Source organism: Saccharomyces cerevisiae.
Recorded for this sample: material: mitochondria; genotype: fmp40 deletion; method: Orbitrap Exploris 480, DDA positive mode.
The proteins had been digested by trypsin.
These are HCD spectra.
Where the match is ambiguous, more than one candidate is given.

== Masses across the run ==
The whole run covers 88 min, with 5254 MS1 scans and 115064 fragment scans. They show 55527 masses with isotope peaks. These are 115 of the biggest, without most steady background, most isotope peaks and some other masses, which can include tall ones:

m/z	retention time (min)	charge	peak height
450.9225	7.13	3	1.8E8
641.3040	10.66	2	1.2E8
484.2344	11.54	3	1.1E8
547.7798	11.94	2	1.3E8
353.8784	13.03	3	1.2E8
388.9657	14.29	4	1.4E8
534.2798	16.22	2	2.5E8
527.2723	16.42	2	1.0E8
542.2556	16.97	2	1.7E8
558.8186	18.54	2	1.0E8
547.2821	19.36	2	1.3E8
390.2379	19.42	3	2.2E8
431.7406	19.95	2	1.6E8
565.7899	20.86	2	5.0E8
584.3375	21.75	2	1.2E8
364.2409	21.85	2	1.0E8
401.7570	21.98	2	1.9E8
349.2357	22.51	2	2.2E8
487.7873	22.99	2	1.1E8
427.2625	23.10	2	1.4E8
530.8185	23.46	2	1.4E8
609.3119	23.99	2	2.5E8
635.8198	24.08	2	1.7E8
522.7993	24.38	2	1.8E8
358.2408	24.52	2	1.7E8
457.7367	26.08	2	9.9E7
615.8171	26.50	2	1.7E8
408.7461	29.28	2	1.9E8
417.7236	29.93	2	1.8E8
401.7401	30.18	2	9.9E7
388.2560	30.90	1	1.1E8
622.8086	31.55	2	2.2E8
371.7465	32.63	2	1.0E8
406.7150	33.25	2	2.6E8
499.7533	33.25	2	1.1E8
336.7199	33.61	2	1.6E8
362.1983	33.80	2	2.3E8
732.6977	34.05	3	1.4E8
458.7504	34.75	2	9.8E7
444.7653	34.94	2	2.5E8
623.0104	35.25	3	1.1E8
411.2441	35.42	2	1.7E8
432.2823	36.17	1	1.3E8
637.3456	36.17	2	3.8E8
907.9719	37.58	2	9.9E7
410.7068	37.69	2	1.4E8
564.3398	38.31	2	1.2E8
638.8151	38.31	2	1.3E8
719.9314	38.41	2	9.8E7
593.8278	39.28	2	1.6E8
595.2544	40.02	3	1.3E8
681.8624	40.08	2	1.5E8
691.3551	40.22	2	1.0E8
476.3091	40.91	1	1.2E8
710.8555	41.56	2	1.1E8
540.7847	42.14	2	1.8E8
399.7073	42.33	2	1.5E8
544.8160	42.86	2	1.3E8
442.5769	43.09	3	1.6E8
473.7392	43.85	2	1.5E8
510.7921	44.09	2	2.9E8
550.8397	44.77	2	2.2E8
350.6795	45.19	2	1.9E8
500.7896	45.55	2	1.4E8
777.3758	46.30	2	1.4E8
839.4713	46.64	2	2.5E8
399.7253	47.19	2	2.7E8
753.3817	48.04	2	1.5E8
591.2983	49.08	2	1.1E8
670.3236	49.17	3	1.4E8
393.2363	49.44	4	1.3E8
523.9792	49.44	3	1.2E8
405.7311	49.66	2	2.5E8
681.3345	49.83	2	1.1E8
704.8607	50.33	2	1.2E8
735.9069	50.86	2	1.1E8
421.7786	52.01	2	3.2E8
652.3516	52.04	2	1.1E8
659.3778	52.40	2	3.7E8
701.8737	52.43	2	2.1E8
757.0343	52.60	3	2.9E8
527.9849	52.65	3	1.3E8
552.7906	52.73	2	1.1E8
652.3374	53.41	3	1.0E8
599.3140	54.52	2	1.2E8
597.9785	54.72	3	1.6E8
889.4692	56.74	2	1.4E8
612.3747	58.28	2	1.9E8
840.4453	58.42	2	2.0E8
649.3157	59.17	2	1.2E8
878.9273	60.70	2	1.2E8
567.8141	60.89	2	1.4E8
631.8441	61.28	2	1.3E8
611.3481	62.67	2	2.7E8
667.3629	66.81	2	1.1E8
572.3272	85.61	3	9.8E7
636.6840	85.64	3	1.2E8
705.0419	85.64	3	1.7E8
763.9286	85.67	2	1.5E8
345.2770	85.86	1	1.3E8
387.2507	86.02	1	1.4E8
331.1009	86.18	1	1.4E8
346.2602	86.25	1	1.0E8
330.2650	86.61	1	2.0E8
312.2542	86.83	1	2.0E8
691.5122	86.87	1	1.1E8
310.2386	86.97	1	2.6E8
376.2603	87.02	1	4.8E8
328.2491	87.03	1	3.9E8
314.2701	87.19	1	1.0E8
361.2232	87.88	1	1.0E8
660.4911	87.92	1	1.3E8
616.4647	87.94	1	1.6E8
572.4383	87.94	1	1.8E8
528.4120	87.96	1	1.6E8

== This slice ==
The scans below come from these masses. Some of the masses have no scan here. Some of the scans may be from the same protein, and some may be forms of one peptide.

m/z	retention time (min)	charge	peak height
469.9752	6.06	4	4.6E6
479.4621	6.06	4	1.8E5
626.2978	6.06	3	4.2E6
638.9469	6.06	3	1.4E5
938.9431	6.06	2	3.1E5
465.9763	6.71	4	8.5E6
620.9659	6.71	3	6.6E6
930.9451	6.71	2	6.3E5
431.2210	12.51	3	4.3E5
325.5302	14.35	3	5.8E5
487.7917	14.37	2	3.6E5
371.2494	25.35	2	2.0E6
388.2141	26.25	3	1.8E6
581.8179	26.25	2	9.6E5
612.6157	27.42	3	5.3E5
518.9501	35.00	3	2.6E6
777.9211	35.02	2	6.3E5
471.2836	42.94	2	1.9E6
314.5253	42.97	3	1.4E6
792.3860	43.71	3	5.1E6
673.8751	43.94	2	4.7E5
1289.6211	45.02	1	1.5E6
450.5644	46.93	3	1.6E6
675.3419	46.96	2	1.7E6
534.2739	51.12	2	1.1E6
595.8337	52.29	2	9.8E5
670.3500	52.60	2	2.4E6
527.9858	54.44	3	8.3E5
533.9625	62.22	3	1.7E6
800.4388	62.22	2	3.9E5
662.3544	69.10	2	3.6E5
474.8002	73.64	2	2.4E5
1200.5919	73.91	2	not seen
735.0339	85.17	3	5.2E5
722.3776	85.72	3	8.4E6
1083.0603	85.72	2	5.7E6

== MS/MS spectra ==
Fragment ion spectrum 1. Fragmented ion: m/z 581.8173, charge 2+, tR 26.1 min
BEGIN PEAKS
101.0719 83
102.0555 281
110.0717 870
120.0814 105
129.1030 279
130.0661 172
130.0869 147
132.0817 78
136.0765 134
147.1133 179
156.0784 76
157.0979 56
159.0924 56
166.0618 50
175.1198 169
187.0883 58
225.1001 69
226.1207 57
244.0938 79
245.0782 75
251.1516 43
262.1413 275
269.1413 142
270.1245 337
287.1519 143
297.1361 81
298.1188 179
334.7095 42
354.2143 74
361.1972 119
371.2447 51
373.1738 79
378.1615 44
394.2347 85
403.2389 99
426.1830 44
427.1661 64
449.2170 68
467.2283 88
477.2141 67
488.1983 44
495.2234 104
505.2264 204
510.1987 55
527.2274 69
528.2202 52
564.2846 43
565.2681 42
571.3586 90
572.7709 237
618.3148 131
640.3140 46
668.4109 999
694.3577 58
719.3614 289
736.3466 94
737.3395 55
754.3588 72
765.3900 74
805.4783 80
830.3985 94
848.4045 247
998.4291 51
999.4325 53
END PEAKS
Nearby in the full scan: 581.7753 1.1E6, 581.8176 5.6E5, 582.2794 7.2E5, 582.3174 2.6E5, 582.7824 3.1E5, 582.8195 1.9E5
Marked peaks:
mz,ion
175.1198,y(1)
371.2447,y(3)
571.3586,y(5)
668.4109,y(6)
334.7095,y(6)²⁺
805.4783,y(7)
403.2389,y(7)²⁺
245.0782,b(2)
495.2234,b(4)
354.2143,y(3)-NH3
394.2347,y(7)-H2O²⁺
477.2141,b(4)-H2O
102.0555,a(1)
467.2283,a(4)
110.0717,imm. H
Hits:
  EDIHPSLPVR [99%]
Looks chimeric with: QWETLNEDK/2 at m/z 581.78, with y(1) 147.1133, y(2) 262.1413, y(4) 505.2264, y(5) 618.3148, y(6) 719.3614, y(7) 848.4045

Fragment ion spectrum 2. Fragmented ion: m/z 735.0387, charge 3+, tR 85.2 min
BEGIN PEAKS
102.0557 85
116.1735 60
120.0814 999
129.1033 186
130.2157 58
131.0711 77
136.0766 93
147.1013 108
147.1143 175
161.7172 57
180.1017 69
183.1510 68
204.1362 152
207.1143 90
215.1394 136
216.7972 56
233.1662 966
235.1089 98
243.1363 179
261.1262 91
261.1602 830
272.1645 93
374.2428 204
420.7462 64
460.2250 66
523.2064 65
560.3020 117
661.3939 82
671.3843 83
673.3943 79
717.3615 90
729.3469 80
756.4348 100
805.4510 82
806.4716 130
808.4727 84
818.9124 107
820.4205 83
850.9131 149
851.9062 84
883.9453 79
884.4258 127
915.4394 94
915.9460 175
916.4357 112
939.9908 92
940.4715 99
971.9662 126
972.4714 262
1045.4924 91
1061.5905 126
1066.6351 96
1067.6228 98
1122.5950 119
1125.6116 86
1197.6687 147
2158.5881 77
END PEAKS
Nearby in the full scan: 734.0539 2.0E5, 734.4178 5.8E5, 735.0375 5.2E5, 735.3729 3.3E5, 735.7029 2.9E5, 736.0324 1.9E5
Marked peaks:
mz,ion
147.1143,y(1)
204.1362,y(2)
560.3020,y(6)
673.3943,y(7)
820.4205,y(8)
850.9131,y(16)²⁺
915.4394,y(17)²⁺
971.9662,y(18)²⁺
1045.4924,y(19)²⁺
261.1602,b(2)
374.2428,b(3)
129.1033,y(1)-H2O
243.1363,y(5)-H2O²⁺
818.9124,y(16)-CH4SO²⁺
233.1662,a(2)
729.3469,precursor-NH3³⁺
261.1262,internal IM[Oxidation]
102.0557,imm. E
120.0814,imm. F
915.9460,y(17)²⁺ 13C
972.4714,y(18)²⁺ 13C
Hits:
  LFLEDETTEGIIM[Oxidation]LGEIGGK, carrying a sodium ion in place of a proton (+21.982 Da) at an undetermined site [40%]
  other [60%]

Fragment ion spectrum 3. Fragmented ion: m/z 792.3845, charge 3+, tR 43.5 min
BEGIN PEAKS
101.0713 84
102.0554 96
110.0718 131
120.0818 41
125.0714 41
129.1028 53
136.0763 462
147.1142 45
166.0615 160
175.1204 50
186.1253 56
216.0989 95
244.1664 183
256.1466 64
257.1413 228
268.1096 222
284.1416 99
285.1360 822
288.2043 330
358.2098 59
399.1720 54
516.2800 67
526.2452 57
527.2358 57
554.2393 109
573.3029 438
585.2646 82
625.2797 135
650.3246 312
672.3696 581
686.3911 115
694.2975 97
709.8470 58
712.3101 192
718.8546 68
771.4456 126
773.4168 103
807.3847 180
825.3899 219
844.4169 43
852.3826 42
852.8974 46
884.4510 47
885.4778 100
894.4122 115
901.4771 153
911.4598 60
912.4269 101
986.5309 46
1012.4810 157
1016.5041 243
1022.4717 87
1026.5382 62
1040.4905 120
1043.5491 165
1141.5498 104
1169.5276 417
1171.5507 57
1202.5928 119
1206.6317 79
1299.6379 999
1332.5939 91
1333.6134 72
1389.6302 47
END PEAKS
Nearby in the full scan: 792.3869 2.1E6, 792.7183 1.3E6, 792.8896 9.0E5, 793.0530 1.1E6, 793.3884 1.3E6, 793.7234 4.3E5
Marked peaks:
mz,ion
147.1142,y(1)
244.1664,y(2)
358.2098,y(3)
516.2800,y(5)
573.3029,y(6)
672.3696,y(7)
771.4456,y(8)
885.4778,y(9)
986.5309,y(10)
1043.5491,y(11)
1206.6317,y(12)
911.4598,y(18)²⁺
554.2393,b(5)
625.2797,b(6)
712.3101,b(7)
825.3899,b(8)
912.4269,b(9)
1040.4905,b(10)
1169.5276,b(11)
585.2646,b(11)²⁺
1332.5939,b(12)
1389.6302,b(13)
852.3826,b(16)²⁺
129.1028,y(1)-H2O
1026.5382,y(11)-NH3
399.1720,b(4)-H2O
694.2975,b(7)-H2O
807.3847,b(8)-H2O
894.4122,b(9)-H2O
1022.4717,b(10)-H2O
526.2452,a(5)
216.0989,internal SQ
257.1413,internal FH-CO
285.1360,internal FH
101.0713,imm. Q
102.0554,imm. E
110.0718,imm. H
120.0818,imm. F
136.0763,imm. Y
Hits:
  [Gln->pyro-Glu]-QGTFHASISQEYGTNVVGGTNPK [99%]

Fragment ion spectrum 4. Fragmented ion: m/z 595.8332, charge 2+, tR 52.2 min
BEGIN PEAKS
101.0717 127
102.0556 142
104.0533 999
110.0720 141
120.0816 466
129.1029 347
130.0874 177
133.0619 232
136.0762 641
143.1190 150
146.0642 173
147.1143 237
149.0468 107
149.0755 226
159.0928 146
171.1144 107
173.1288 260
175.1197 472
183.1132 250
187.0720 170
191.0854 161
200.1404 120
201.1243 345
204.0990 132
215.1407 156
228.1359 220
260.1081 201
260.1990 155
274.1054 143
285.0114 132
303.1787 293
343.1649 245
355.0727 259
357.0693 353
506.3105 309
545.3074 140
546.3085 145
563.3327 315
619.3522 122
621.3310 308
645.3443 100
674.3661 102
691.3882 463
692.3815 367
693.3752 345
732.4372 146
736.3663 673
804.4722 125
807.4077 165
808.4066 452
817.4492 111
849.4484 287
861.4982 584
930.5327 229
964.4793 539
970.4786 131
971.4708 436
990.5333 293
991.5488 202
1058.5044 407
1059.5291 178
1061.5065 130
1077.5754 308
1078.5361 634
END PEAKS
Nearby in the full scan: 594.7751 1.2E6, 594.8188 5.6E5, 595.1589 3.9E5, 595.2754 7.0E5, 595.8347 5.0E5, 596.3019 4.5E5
Marked peaks:
mz,ion
175.1197,y(1)
303.1787,y(2)
563.3327,y(4)
691.3882,y(5)
804.4722,y(6)
861.4982,y(7)
990.5333,y(8)
1077.5754,y(9)
201.1243,b(2)
546.3085,y(4)-NH3
674.3661,y(5)-NH3
183.1132,b(2)-H2O
173.1288,a(2)
274.1054,internal SEG
101.0717,imm. Q
102.0556,imm. E
120.0816,imm. F
Hits:
  LSEGLQFLQR [99%]
Looks chimeric with: INDIDDAFLR/2 at m/z 596.31, with b(2) 228.1359, b(3) 343.1649, y(4) 506.3105, y(6) 736.3663, y(7) 849.4484, y(8) 964.4793

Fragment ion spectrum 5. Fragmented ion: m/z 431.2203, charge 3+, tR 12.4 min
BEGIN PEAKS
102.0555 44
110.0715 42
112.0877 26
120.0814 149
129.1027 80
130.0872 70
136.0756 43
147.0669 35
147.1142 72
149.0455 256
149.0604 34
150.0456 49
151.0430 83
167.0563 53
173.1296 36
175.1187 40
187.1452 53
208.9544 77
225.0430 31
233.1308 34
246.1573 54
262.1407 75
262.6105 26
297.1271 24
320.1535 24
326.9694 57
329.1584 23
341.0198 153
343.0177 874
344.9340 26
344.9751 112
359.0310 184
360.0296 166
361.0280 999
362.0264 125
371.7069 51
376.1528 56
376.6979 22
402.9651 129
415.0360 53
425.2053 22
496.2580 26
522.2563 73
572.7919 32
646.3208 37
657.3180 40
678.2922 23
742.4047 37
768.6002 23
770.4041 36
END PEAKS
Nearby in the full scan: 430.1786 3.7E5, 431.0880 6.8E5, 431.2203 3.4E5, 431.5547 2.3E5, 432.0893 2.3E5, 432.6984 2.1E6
Marked peaks:
mz,ion
147.1142,y(1)
262.1407,y(2)
425.2053,y(3)
522.2563,y(4)
572.7919,y(9)²⁺
657.3180,b(5)
329.1584,b(5)²⁺
770.4041,b(6)
129.1027,y(1)-H2O
130.0872,y(1)-NH3
320.1535,b(5)-H2O²⁺
376.6979,b(6)-H2O²⁺
742.4047,a(6)
102.0555,imm. E
110.0715,imm. H
112.0877,imm. R-NH3
120.0814,imm. F
136.0756,imm. Y
Hits:
  FHRESIPYDK [90%]

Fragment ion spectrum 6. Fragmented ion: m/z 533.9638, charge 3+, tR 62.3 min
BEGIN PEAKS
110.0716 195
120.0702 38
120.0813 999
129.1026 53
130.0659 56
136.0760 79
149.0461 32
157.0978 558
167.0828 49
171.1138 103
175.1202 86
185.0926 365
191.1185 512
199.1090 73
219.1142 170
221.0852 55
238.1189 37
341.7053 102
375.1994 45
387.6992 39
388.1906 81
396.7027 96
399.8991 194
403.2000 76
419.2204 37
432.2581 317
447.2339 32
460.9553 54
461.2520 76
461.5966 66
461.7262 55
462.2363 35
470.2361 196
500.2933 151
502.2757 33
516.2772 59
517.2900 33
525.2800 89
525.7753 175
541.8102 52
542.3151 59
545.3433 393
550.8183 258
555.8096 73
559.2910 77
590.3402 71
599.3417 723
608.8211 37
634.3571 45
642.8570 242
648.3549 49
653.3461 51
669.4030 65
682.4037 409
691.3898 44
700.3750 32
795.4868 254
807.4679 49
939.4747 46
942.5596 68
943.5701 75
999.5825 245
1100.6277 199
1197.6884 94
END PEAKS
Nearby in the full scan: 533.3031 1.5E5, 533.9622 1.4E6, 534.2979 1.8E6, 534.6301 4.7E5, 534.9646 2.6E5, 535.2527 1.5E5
Marked peaks:
mz,ion
175.1202,y(1)
432.2581,y(4)
545.3433,y(5)
682.4037,y(6)
341.7053,y(6)²⁺
795.4868,y(7)
942.5596,y(8)
999.5825,y(9)
500.2933,y(9)²⁺
1100.6277,y(10)
550.8183,y(10)²⁺
1197.6884,y(11)
599.3417,y(11)²⁺
642.8570,y(12)²⁺
691.3898,y(13)²⁺
219.1142,b(2)
403.2000,b(4)
541.8102,y(10)-H2O²⁺
590.3402,y(11)-H2O²⁺
191.1185,a(2)
157.0978,internal PS-CO
167.0828,internal PS-H2O
171.1138,internal LG
185.0926,internal PS
199.1090,internal PT
653.3461,internal PTGFLH
110.0716,imm. H
120.0813,imm. F
542.3151,y(10)-H2O²⁺ 13C
943.5701,y(8) 13C
Hits:
  FAPSPTGFLHLGSLR [99%]

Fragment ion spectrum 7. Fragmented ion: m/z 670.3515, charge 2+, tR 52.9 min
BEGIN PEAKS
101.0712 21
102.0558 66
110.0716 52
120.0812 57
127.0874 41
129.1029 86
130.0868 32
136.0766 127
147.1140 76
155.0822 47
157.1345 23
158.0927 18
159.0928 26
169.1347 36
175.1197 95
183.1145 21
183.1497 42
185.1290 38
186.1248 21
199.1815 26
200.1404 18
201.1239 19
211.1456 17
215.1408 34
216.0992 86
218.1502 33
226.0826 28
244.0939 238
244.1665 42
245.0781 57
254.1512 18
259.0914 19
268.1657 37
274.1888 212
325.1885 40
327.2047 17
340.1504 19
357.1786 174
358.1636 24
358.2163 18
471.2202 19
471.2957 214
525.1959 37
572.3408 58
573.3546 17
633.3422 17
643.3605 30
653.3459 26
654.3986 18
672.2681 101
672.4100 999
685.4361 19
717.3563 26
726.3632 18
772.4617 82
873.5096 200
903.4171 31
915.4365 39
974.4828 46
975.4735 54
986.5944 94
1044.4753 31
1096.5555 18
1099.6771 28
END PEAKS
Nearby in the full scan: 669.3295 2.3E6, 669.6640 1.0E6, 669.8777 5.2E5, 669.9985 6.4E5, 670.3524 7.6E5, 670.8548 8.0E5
Marked peaks:
mz,ion
147.1140,y(1)
218.1502,y(2)
201.1239,b(2)
643.3605,b(6)
975.4735,b(9)
129.1029,y(1)-H2O
130.0868,y(1)-NH3
200.1404,y(2)-H2O
183.1145,b(2)-H2O
102.0558,imm. E
120.0812,imm. F
Hits:
  TVTELVM[Oxidation]NAFAK [90%]

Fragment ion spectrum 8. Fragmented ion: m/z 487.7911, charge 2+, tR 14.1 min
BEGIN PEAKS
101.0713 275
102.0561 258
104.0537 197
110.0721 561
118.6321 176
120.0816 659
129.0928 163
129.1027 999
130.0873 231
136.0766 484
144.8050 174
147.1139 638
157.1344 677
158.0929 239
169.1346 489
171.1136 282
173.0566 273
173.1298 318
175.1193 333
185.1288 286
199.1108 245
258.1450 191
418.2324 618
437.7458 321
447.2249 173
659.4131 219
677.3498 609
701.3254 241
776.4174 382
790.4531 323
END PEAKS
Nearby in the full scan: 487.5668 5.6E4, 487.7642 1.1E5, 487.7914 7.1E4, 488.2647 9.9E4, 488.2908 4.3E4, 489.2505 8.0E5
Marked peaks:
mz,ion
147.1139,y(1)
418.2324,y(4)
659.4131,y(6)
790.4531,y(7)
185.1288,b(2)
129.1027,y(1)-H2O
130.0873,y(1)-NH3
157.1344,a(2)
104.0537,imm. M
Hits:
  LAMLKPSSK [98%]

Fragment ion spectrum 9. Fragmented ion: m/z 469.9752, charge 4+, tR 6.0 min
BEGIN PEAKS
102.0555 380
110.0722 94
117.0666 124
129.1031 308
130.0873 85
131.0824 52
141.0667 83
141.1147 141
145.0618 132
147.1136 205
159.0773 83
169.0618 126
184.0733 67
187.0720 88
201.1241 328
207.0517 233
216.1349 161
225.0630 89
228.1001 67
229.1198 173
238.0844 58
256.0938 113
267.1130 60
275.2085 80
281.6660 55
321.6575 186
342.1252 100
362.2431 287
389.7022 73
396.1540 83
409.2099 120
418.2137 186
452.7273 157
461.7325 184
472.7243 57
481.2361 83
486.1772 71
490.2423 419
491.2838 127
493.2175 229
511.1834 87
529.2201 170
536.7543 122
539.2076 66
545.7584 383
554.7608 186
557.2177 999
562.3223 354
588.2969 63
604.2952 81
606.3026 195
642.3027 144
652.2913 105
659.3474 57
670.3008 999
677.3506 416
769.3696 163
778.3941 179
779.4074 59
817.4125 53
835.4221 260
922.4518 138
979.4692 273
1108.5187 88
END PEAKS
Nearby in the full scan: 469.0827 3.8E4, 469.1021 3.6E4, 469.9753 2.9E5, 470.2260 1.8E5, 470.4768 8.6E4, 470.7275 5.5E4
Marked peaks:
mz,ion
147.1136,y(1)
275.2085,y(2)
362.2431,y(3)
491.2838,y(4)
562.3223,y(5)
281.6660,y(5)²⁺
677.3506,y(6)
778.3941,y(7)
389.7022,y(7)²⁺
835.4221,y(8)
418.2137,y(8)²⁺
922.4518,y(9)
461.7325,y(9)²⁺
979.4692,y(10)
490.2423,y(10)²⁺
1108.5187,y(11)
554.7608,y(11)²⁺
604.2952,y(12)²⁺
342.1252,b(3)
486.1772,b(5)
557.2177,b(6)
670.3008,b(7)
769.3696,b(8)
129.1031,y(1)-H2O
130.0873,y(1)-NH3
659.3474,y(6)-H2O
817.4125,y(8)-H2O
409.2099,y(8)-H2O²⁺
452.7273,y(9)-H2O²⁺
481.2361,y(10)-H2O²⁺
545.7584,y(11)-H2O²⁺
141.0667,b(2)-CH4SO
493.2175,b(6)-CH4SO
539.2076,b(6)-H2O
606.3026,b(7)-CH4SO
652.2913,b(7)-H2O
529.2201,a(6)
642.3027,a(7)
117.0666,internal SG-CO
131.0824,internal GT-CO
145.0618,internal SG
159.0773,internal GT
169.0618,internal EG-H2O
187.0720,internal EG
201.1241,internal VE-CO
216.1349,internal SK
229.1198,internal VE
102.0555,imm. E
110.0722,imm. H
Hits:
  M[Oxidation]GHSGAIVEGSGTDAESKK [99%]

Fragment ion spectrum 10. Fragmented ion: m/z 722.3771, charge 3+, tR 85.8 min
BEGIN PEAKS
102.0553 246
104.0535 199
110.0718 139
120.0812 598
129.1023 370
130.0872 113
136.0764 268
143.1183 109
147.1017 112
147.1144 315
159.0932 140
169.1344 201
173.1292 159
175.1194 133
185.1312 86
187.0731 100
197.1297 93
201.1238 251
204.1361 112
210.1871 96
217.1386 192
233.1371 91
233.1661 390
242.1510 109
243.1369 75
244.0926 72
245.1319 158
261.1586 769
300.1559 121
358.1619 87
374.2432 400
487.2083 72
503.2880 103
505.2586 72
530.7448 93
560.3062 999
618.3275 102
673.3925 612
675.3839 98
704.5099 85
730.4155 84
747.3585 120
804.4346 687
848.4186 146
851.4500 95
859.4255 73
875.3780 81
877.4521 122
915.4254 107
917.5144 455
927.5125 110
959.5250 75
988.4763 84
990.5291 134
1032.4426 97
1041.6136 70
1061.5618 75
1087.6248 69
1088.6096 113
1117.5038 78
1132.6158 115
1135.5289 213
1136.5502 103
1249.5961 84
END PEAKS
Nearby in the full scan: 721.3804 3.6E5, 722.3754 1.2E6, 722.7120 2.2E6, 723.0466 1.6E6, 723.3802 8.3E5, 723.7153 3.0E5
Marked peaks:
mz,ion
147.1144,y(1)
204.1361,y(2)
560.3062,y(6)
673.3925,y(7)
804.4346,y(8)
917.5144,y(9)
1087.6248,y(11)
261.1586,b(2)
374.2432,b(3)
503.2880,b(4)
618.3275,b(5)
747.3585,b(6)
848.4186,b(7)
1135.5289,b(10)
129.1023,y(1)-H2O
130.0872,y(1)-NH3
243.1369,y(5)-H2O²⁺
1117.5038,b(10)-H2O
233.1661,a(2)
187.0731,internal EG
217.1386,internal IM-CO
245.1319,internal IM
300.1559,internal EGI
358.1619,internal LED
487.2083,internal LEDE
102.0553,imm. E
104.0535,imm. M
120.0812,imm. F
Hits:
  LFLEDETTEGIIMLGEIGGK [99%]

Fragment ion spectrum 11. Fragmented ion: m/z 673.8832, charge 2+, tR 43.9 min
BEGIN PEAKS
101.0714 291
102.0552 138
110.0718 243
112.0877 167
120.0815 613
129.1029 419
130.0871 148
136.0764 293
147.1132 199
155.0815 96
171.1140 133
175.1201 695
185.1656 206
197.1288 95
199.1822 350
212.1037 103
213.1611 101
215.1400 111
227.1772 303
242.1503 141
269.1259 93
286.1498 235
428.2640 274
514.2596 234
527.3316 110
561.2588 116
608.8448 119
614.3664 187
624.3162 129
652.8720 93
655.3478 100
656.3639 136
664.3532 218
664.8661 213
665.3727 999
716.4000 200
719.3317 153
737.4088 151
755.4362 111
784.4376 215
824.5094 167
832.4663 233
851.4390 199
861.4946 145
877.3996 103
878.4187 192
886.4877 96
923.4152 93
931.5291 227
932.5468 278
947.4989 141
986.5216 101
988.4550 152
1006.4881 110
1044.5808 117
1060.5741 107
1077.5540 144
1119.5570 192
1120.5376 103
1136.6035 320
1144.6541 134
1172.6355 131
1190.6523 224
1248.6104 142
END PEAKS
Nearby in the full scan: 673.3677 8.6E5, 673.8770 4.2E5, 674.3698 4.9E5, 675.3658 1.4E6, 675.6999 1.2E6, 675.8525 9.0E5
Relative to scan 4, the neutral mass is about 156.10 Da heavier. Shared peaks include scan 4's y(1), y(7) and y(9).
Marked peaks:
mz,ion
175.1201,y(1)
861.4946,y(7)
1077.5540,y(9)
1190.6523,y(10)
656.3639,b(6)
784.4376,b(7)
1044.5808,b(9)
1172.6355,b(10)
286.1498,y(2)-NH3
664.8661,precursor-H2O²⁺
665.3727,precursor-NH3²⁺
101.0714,imm. Q
102.0552,imm. E
112.0877,imm. R-NH3
120.0815,imm. F
Hits:
  RLSEGLQFLQR [99%]

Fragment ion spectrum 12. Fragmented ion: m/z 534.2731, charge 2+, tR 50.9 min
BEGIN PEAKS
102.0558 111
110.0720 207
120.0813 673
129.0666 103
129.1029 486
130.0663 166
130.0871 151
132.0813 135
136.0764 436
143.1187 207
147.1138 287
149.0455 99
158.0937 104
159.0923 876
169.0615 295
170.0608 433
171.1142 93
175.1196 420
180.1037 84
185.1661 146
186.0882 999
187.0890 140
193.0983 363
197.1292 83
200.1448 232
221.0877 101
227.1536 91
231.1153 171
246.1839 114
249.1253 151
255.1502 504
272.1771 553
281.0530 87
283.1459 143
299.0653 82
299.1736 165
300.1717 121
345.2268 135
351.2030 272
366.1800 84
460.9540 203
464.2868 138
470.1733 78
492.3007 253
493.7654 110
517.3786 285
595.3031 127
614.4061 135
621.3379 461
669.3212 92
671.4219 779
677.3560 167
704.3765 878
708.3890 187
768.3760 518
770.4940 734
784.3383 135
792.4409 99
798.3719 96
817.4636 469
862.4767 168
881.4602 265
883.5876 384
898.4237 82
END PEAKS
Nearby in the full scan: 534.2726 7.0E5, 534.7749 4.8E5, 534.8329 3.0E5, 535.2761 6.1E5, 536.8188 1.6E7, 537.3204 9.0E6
Marked peaks:
mz,ion
175.1196,y(1)
345.2268,y(3)
492.3007,y(4)
621.3379,y(5)
768.3760,y(6)
881.4602,y(7)
300.1717,b(2)
158.0937,y(1)-NH3
704.3765,y(6)-CH4SO
817.4636,y(7)-CH4SO
272.1771,a(2)
102.0558,imm. E
120.0813,imm. F
159.0923,imm. W
Hits:
  WLM[Oxidation]EFVAR [99%]

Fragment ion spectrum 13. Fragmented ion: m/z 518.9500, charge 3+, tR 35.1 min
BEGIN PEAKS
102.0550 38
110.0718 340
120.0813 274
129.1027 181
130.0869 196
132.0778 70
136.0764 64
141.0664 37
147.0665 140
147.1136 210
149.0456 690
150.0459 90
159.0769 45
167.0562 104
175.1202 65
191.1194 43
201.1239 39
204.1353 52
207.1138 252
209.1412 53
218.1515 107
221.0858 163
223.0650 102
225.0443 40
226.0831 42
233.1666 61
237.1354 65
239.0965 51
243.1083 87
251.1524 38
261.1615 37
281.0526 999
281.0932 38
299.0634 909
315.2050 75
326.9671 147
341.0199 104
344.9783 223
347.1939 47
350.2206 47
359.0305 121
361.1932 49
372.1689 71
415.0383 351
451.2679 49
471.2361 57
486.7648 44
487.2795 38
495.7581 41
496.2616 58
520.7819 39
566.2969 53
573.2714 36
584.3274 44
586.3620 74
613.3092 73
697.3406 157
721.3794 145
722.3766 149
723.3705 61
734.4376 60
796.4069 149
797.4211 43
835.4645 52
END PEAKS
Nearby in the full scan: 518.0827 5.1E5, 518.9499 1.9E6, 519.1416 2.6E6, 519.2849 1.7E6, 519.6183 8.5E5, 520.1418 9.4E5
Marked peaks:
mz,ion
147.1136,y(1)
218.1515,y(2)
372.1689,b(3)
471.2361,b(4)
584.3274,b(5)
721.3794,b(6)
361.1932,b(6)²⁺
129.1027,y(1)-H2O
130.0869,y(1)-NH3
201.1239,y(2)-NH3
495.7581,b(9)-H2O²⁺
207.1138,a(2)
350.2206,internal HVL
487.2795,internal HVLH
110.0718,imm. H
120.0813,imm. F
Hits:
  SFHVLHLSSTDIAK [90%]
Looks chimeric with: NQVMDLYR/2 at m/z 519.76, with y(1) 175.1202, b(2) 243.1083, y(3) 451.2679, y(4) 566.2969, y(5) 697.3406, y(6) 796.4069

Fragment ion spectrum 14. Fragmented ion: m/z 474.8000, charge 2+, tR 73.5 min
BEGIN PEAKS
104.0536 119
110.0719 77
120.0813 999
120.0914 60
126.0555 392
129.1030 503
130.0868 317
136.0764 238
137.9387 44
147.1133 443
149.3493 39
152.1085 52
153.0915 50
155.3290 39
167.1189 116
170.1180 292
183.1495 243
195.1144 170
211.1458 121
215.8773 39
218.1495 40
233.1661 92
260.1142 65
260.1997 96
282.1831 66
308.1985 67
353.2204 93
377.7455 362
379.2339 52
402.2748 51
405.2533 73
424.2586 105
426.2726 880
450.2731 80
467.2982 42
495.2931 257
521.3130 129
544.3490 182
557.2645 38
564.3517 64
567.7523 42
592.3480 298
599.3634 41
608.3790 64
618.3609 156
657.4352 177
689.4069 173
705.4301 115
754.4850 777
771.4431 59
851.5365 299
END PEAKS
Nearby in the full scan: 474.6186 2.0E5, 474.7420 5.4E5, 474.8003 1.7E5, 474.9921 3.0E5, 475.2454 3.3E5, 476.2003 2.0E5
Marked peaks:
mz,ion
147.1133,y(1)
260.1997,y(2)
402.2748,y(4)
544.3490,y(6)
657.4352,y(7)
754.4850,y(8)
377.7455,y(8)²⁺
851.5365,y(9)
426.2726,y(9)²⁺
195.1144,b(2)
405.2533,b(4)
618.3609,b(7)
689.4069,b(8)
129.1030,y(1)-H2O
130.0868,y(1)-NH3
167.1189,a(2)
183.1495,internal PI-CO
211.1458,internal PI
282.1831,internal PIA
308.1985,internal PPI
353.2204,internal PIAA
379.2339,internal PPIA
424.2586,internal PIAAA
450.2731,internal PPIAA
495.2931,internal PIAAAA
521.3130,internal PPIAAA
Hits:
  PPPIAAAAIK [99%]

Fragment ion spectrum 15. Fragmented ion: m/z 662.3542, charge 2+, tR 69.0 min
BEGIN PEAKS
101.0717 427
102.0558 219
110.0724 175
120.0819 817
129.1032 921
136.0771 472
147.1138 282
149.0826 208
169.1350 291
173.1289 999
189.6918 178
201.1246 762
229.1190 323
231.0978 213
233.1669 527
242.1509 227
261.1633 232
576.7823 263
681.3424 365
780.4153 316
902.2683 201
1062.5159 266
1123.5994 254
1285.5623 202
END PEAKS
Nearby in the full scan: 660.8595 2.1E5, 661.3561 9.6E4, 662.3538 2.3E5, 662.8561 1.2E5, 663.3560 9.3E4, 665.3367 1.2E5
Marked peaks:
mz,ion
147.1138,y(1)
681.3424,y(6)
780.4153,y(7)
1123.5994,y(10)
201.1246,b(2)
129.1032,y(1)-H2O
173.1289,a(2)
231.0978,internal TE
102.0558,imm. E
120.0819,imm. F
Hits:
  TVTELVMNAFAK [90%]

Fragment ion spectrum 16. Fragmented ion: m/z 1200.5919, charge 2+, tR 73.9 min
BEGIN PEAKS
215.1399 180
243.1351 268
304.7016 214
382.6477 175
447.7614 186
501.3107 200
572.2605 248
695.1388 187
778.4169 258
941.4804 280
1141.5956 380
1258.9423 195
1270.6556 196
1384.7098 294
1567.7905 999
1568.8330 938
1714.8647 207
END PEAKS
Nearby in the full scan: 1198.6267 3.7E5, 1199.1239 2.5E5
Marked peaks:
mz,ion
778.4169,y(7)
941.4804,y(8)
1141.5956,y(10)
1270.6556,y(11)
1567.7905,y(14)
1714.8647,y(15)
243.1351,b(2)
572.2605,b(5)
215.1399,a(2)
Hits:
  ELVDDIM[Oxidation]PSLESIYNTSTISR via the M+1 peak [90%]

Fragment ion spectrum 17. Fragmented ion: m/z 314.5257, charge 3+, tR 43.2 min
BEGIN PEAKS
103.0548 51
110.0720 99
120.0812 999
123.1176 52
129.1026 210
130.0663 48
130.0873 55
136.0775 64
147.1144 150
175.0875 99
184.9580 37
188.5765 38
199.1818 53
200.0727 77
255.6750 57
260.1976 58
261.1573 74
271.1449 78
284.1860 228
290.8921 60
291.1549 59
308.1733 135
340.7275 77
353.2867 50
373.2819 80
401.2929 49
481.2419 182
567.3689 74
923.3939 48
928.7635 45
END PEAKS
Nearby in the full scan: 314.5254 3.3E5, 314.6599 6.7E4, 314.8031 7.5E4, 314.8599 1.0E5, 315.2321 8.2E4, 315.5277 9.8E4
Marked peaks:
mz,ion
147.1144,y(1)
260.1976,y(2)
373.2819,y(3)
255.6750,y(4)²⁺
567.3689,y(5)
284.1860,y(5)²⁺
340.7275,y(6)²⁺
129.1026,y(1)-H2O
130.0873,y(1)-NH3
308.1733,internal LGH
110.0720,imm. H
120.0812,imm. F
Hits:
  NFLGHLIK [99%]

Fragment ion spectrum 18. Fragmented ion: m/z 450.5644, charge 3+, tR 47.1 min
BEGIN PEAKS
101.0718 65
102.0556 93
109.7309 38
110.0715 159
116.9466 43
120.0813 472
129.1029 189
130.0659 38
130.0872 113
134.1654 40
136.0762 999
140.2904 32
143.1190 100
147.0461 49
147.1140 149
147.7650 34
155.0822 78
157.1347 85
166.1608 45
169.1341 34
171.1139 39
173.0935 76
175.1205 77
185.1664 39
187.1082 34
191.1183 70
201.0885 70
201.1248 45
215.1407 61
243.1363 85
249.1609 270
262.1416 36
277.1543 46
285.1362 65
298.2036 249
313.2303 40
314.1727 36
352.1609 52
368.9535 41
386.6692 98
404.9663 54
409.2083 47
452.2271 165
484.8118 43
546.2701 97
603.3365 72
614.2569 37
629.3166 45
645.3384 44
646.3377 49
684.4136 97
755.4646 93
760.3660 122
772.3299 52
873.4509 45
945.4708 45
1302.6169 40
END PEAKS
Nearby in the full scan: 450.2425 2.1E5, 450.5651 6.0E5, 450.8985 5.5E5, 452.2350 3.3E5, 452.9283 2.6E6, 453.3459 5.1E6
Marked peaks:
mz,ion
147.1140,y(1)
262.1416,y(2)
409.2083,y(3)
546.2701,y(4)
645.3384,y(5)
760.3660,y(6)
873.4509,y(7)
277.1543,b(2)
129.1029,y(1)-H2O
130.0872,y(1)-NH3
249.1609,a(2)
173.0935,internal EA-CO
201.0885,internal EA
215.1407,internal LE-CO
243.1363,internal LE
285.1362,internal HF
314.1727,internal LEA
352.1609,internal DVH
102.0556,imm. E
110.0715,imm. H
120.0813,imm. F
136.0762,imm. Y
Hits:
  YLEAIDVHFDK [99%]

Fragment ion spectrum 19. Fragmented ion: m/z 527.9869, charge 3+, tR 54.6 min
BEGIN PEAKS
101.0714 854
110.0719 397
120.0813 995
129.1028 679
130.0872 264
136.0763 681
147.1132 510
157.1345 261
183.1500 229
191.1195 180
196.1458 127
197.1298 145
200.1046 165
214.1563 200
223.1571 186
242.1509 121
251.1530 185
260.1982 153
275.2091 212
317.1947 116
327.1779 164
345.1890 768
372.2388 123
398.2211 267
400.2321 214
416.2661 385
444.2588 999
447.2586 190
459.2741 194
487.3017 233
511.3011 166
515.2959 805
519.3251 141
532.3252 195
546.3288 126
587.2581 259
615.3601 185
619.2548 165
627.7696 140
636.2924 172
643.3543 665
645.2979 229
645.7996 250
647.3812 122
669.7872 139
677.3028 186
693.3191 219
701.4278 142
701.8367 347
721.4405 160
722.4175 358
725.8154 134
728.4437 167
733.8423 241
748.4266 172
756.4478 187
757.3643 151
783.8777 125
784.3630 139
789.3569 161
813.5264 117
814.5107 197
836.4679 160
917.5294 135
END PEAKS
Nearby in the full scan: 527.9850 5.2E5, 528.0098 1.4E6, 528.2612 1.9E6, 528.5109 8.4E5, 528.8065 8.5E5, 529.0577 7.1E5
Marked peaks:
mz,ion
147.1132,y(1)
275.2091,y(2)
447.2586,y(4)
546.3288,y(5)
647.3812,y(6)
748.4266,y(7)
398.2211,b(3)
511.3011,b(4)
721.4405,b(6)
129.1028,y(1)-H2O
130.0872,y(1)-NH3
110.0719,imm. H
120.0813,imm. F
Hits:
  FIHIPLLTTVGDKK [99%]

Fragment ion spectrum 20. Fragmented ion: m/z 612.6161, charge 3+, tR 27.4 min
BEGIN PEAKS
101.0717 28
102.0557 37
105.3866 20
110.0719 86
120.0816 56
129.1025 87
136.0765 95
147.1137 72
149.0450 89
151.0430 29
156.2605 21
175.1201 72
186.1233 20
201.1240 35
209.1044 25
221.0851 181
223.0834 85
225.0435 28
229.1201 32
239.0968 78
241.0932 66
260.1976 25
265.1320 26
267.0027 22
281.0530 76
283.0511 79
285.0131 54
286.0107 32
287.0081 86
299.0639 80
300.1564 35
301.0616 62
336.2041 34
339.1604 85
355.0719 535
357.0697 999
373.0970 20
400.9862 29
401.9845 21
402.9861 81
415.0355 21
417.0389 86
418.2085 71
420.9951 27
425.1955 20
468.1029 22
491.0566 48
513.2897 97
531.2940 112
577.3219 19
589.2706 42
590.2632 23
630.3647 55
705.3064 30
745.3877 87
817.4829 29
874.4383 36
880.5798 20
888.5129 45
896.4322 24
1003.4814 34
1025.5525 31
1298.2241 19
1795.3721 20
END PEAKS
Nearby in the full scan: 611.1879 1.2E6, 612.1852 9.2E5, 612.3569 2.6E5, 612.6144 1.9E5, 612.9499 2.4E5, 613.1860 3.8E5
Marked peaks:
mz,ion
175.1201,y(1)
418.2085,y(3)
531.2940,y(4)
630.3647,y(5)
745.3877,y(6)
874.4383,y(7)
1003.4814,y(8)
705.3064,b(6)
513.2897,y(4)-H2O
101.0717,imm. Q
102.0557,imm. E
110.0719,imm. H
136.0765,imm. Y
Hits:
  YSHM[Oxidation]GIQEEDVLNER [90%]

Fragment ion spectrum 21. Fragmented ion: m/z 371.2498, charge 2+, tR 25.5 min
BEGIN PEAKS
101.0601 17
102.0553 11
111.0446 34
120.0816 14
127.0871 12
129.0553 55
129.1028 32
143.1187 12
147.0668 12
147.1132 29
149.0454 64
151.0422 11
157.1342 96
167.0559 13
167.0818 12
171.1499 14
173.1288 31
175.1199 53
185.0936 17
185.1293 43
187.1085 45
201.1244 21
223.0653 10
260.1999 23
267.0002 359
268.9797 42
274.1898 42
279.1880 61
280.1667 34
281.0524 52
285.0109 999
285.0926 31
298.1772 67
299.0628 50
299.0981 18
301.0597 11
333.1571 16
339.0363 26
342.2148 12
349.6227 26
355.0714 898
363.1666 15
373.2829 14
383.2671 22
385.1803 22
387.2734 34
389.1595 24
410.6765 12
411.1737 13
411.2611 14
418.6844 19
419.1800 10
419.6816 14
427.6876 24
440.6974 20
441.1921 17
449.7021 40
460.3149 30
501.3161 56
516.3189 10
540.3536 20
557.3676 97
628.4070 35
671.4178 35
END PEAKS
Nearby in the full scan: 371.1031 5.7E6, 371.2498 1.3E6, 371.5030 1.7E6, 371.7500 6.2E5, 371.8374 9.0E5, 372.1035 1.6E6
Marked peaks:
mz,ion
147.1132,y(1)
260.1999,y(2)
373.2829,y(3)
460.3149,y(4)
557.3676,y(5)
279.1880,y(5)²⁺
628.4070,y(6)
185.1293,b(2)
129.1028,y(1)-H2O
157.1342,a(2)
Hits:
  IAPSLIK [90%]

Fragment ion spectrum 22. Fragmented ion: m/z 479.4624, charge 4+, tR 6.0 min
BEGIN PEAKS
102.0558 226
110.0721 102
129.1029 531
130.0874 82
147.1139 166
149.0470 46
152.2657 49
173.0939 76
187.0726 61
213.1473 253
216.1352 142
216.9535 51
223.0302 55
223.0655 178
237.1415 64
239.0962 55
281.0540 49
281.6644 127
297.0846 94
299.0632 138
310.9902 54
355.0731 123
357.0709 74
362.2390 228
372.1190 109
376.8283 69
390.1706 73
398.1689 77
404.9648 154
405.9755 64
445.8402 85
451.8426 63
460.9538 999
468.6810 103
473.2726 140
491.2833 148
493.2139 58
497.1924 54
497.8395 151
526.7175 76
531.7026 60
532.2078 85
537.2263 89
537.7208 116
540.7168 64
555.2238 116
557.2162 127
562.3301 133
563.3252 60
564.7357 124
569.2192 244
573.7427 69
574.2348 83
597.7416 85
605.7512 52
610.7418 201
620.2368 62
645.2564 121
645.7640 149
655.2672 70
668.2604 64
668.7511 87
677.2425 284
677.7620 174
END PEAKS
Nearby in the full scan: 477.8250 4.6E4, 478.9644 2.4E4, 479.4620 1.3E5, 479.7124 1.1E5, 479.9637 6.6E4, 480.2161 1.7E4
Relative to scan 9, this peptide measures about 37.95 Da heavier. Recurring here: scan 9's b(6), y(1), y(3), y(4), y(5) and y(5)²⁺. Moved by the same mass, divided by the ion's charge: that scan's y(11)²⁺ to 573.7427.
Marked peaks:
mz,ion
147.1139,y(1)
362.2390,y(3)
491.2833,y(4)
562.3301,y(5)
281.6644,y(5)²⁺
573.7427,y(11)²⁺
557.2162,b(6)
468.6810,b(9)²⁺
497.1924,b(10)²⁺
540.7168,b(11)²⁺
569.2192,b(12)²⁺
129.1029,y(1)-H2O
130.0874,y(1)-NH3
473.2726,y(4)-H2O
237.1415,y(4)-H2O²⁺
564.7357,y(11)-H2O²⁺
493.2139,b(6)-CH4SO
531.7026,b(11)-H2O²⁺
610.7418,b(13)-H2O²⁺
668.2604,b(14)-H2O²⁺
102.0558,imm. E
110.0721,imm. H
Hits:
  M[Oxidation]GHSGAIVEGSGTDAESKK with a calcium ion in place of two protons (+37.947 Da) (unlocalised) [90%]

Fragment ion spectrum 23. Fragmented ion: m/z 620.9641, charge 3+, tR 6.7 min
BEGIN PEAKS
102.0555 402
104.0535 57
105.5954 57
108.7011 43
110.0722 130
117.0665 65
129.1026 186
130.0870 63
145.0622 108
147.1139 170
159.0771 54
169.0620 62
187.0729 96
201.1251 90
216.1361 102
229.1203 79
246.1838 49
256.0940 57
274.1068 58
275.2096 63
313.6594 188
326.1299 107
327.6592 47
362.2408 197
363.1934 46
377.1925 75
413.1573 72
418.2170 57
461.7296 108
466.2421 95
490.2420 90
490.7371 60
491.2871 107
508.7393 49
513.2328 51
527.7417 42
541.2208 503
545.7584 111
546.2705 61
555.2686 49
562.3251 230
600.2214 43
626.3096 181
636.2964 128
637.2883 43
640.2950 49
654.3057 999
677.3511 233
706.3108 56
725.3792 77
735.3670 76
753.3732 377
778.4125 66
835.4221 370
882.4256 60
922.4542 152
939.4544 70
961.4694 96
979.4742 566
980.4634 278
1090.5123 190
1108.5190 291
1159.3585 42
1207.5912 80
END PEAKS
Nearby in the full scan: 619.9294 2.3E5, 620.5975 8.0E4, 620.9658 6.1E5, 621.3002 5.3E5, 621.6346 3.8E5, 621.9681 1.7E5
Compared with scan 9, this peptide measures about 16.00 Da lighter. The peaks in common include that scan's y(6), y(8), y(8)²⁺, y(9), y(9)²⁺, y(10), y(10)²⁺ and y(11). Moved by the same mass: that scan's b(3) to 326.1299, b(6) to 541.2208, b(7) to 654.3057, b(8) to 753.3732.
Marked peaks:
mz,ion
147.1139,y(1)
275.2096,y(2)
362.2408,y(3)
491.2871,y(4)
562.3251,y(5)
677.3511,y(6)
835.4221,y(8)
418.2170,y(8)²⁺
922.4542,y(9)
461.7296,y(9)²⁺
979.4742,y(10)
490.2420,y(10)²⁺
1108.5190,y(11)
1207.5912,y(12)
326.1299,b(3)
413.1573,b(4)
541.2208,b(6)
654.3057,b(7)
327.6592,b(7)²⁺
753.3732,b(8)
377.1925,b(8)²⁺
882.4256,b(9)
939.4544,b(10)
129.1026,y(1)-H2O
130.0870,y(1)-NH3
961.4694,y(10)-H2O
1090.5123,y(11)-H2O
545.7584,y(11)-H2O²⁺
636.2964,b(7)-H2O
735.3670,b(8)-H2O
626.3096,a(7)
725.3792,a(8)
117.0665,internal SG-CO
145.0622,internal SG
159.0771,internal GT
169.0620,internal EG-H2O
187.0729,internal EG
201.1251,internal VE-CO
216.1361,internal SK
229.1203,internal VE
256.0940,internal EGS-H2O
274.1068,internal EGS
102.0555,imm. E
104.0535,imm. M
110.0722,imm. H
Hits:
  MGHSGAIVEGSGTDAESKK [99%]

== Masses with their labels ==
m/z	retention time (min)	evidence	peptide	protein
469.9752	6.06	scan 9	M[Oxidation]GHSGAIVEGSGTDAESKK	LSC1
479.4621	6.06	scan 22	M[Oxidation]GHSGAIVEGSGTDAESKK with a calcium ion in place of two protons (+37.947 Da) (unlocalised)	LSC1
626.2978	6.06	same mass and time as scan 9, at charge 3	M[Oxidation]GHSGAIVEGSGTDAESKK	LSC1
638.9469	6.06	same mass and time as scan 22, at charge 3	M[Oxidation]GHSGAIVEGSGTDAESKK and a calcium ion in place of two protons (+37.947 Da), position not fixed by the fragments	LSC1
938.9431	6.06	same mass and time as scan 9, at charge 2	M[Oxidation]GHSGAIVEGSGTDAESKK	LSC1
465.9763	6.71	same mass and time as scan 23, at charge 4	MGHSGAIVEGSGTDAESKK	LSC1
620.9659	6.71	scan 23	MGHSGAIVEGSGTDAESKK	LSC1
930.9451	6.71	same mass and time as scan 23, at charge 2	MGHSGAIVEGSGTDAESKK	LSC1
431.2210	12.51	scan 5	FHRESIPYDK	LSC1
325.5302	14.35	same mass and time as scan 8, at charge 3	LAMLKPSSK	COQ10
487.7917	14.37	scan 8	LAMLKPSSK	COQ10
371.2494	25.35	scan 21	IAPSLIK	AEP1
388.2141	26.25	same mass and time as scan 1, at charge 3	EDIHPSLPVR	MSE1
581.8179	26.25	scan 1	EDIHPSLPVR	MSE1
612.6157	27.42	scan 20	YSHM[Oxidation]GIQEEDVLNER	APP1
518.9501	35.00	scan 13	SFHVLHLSSTDIAK	AEP1
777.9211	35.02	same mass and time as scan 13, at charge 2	SFHVLHLSSTDIAK	AEP1
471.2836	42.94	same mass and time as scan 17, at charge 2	NFLGHLIK	AEP1
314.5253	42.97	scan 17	NFLGHLIK	AEP1
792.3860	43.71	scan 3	[Gln->pyro-Glu]-QGTFHASISQEYGTNVVGGTNPK	LSC1
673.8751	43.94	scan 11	RLSEGLQFLQR	MSE1
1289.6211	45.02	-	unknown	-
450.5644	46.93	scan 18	YLEAIDVHFDK	AEP1
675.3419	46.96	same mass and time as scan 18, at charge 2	YLEAIDVHFDK	AEP1
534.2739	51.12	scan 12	WLM[Oxidation]EFVAR	AEP1
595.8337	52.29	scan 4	LSEGLQFLQR	MSE1
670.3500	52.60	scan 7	TVTELVM[Oxidation]NAFAK	COQ10
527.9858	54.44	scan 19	FIHIPLLTTVGDKK	MSE1
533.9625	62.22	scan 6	FAPSPTGFLHLGSLR	MSE1
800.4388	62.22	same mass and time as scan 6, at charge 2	FAPSPTGFLHLGSLR	MSE1
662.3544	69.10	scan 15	TVTELVMNAFAK	COQ10
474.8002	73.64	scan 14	PPPIAAAAIK	LSC1
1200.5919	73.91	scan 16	ELVDDIM[Oxidation]PSLESIYNTSTISR via the M+1 peak	MSE1
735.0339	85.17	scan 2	LFLEDETTEGIIM[Oxidation]LGEIGGK and a sodium ion in place of a proton (+21.982 Da), position not fixed by the fragments (only a guess)	LSC1, if the peptide is right
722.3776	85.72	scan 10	LFLEDETTEGIIMLGEIGGK	LSC1
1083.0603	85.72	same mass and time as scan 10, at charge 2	LFLEDETTEGIIMLGEIGGK	LSC1

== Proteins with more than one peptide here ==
- Scans 1, 4, 6, 11, 16 and 19: 6 peptides of Glutamate--tRNA ligase, mitochondrial (MSE1, P48525). These scans cover residues 37-46, 49-63, 278-291, 383-403 and 523-533 of its 536 residues.
- Scans 3, 5, 9, 10, 14, 22 and 23: 5 peptides of Succinate--CoA ligase [ADP-forming] subunit alpha, mitochondrial (LSC1, P53598). These scans cover residues 17-26, 48-70, 102-111, 224-243 and 282-300 of its 329 residues. Scan 2 may belong here too.
- Scans 7, 8 and 15: 2 peptides of Coenzyme Q-binding protein COQ10, mitochondrial (COQ10, Q08058). These scans cover residues 176-187 and 195-203 of its 207 residues.
- Scans 12, 13, 17, 18 and 21: 5 peptides of ATPase expression protein 1, mitochondrial (AEP1, P32493). These scans cover residues 83-89, 114-121, 139-152, 304-311 and 324-334 of its 518 residues.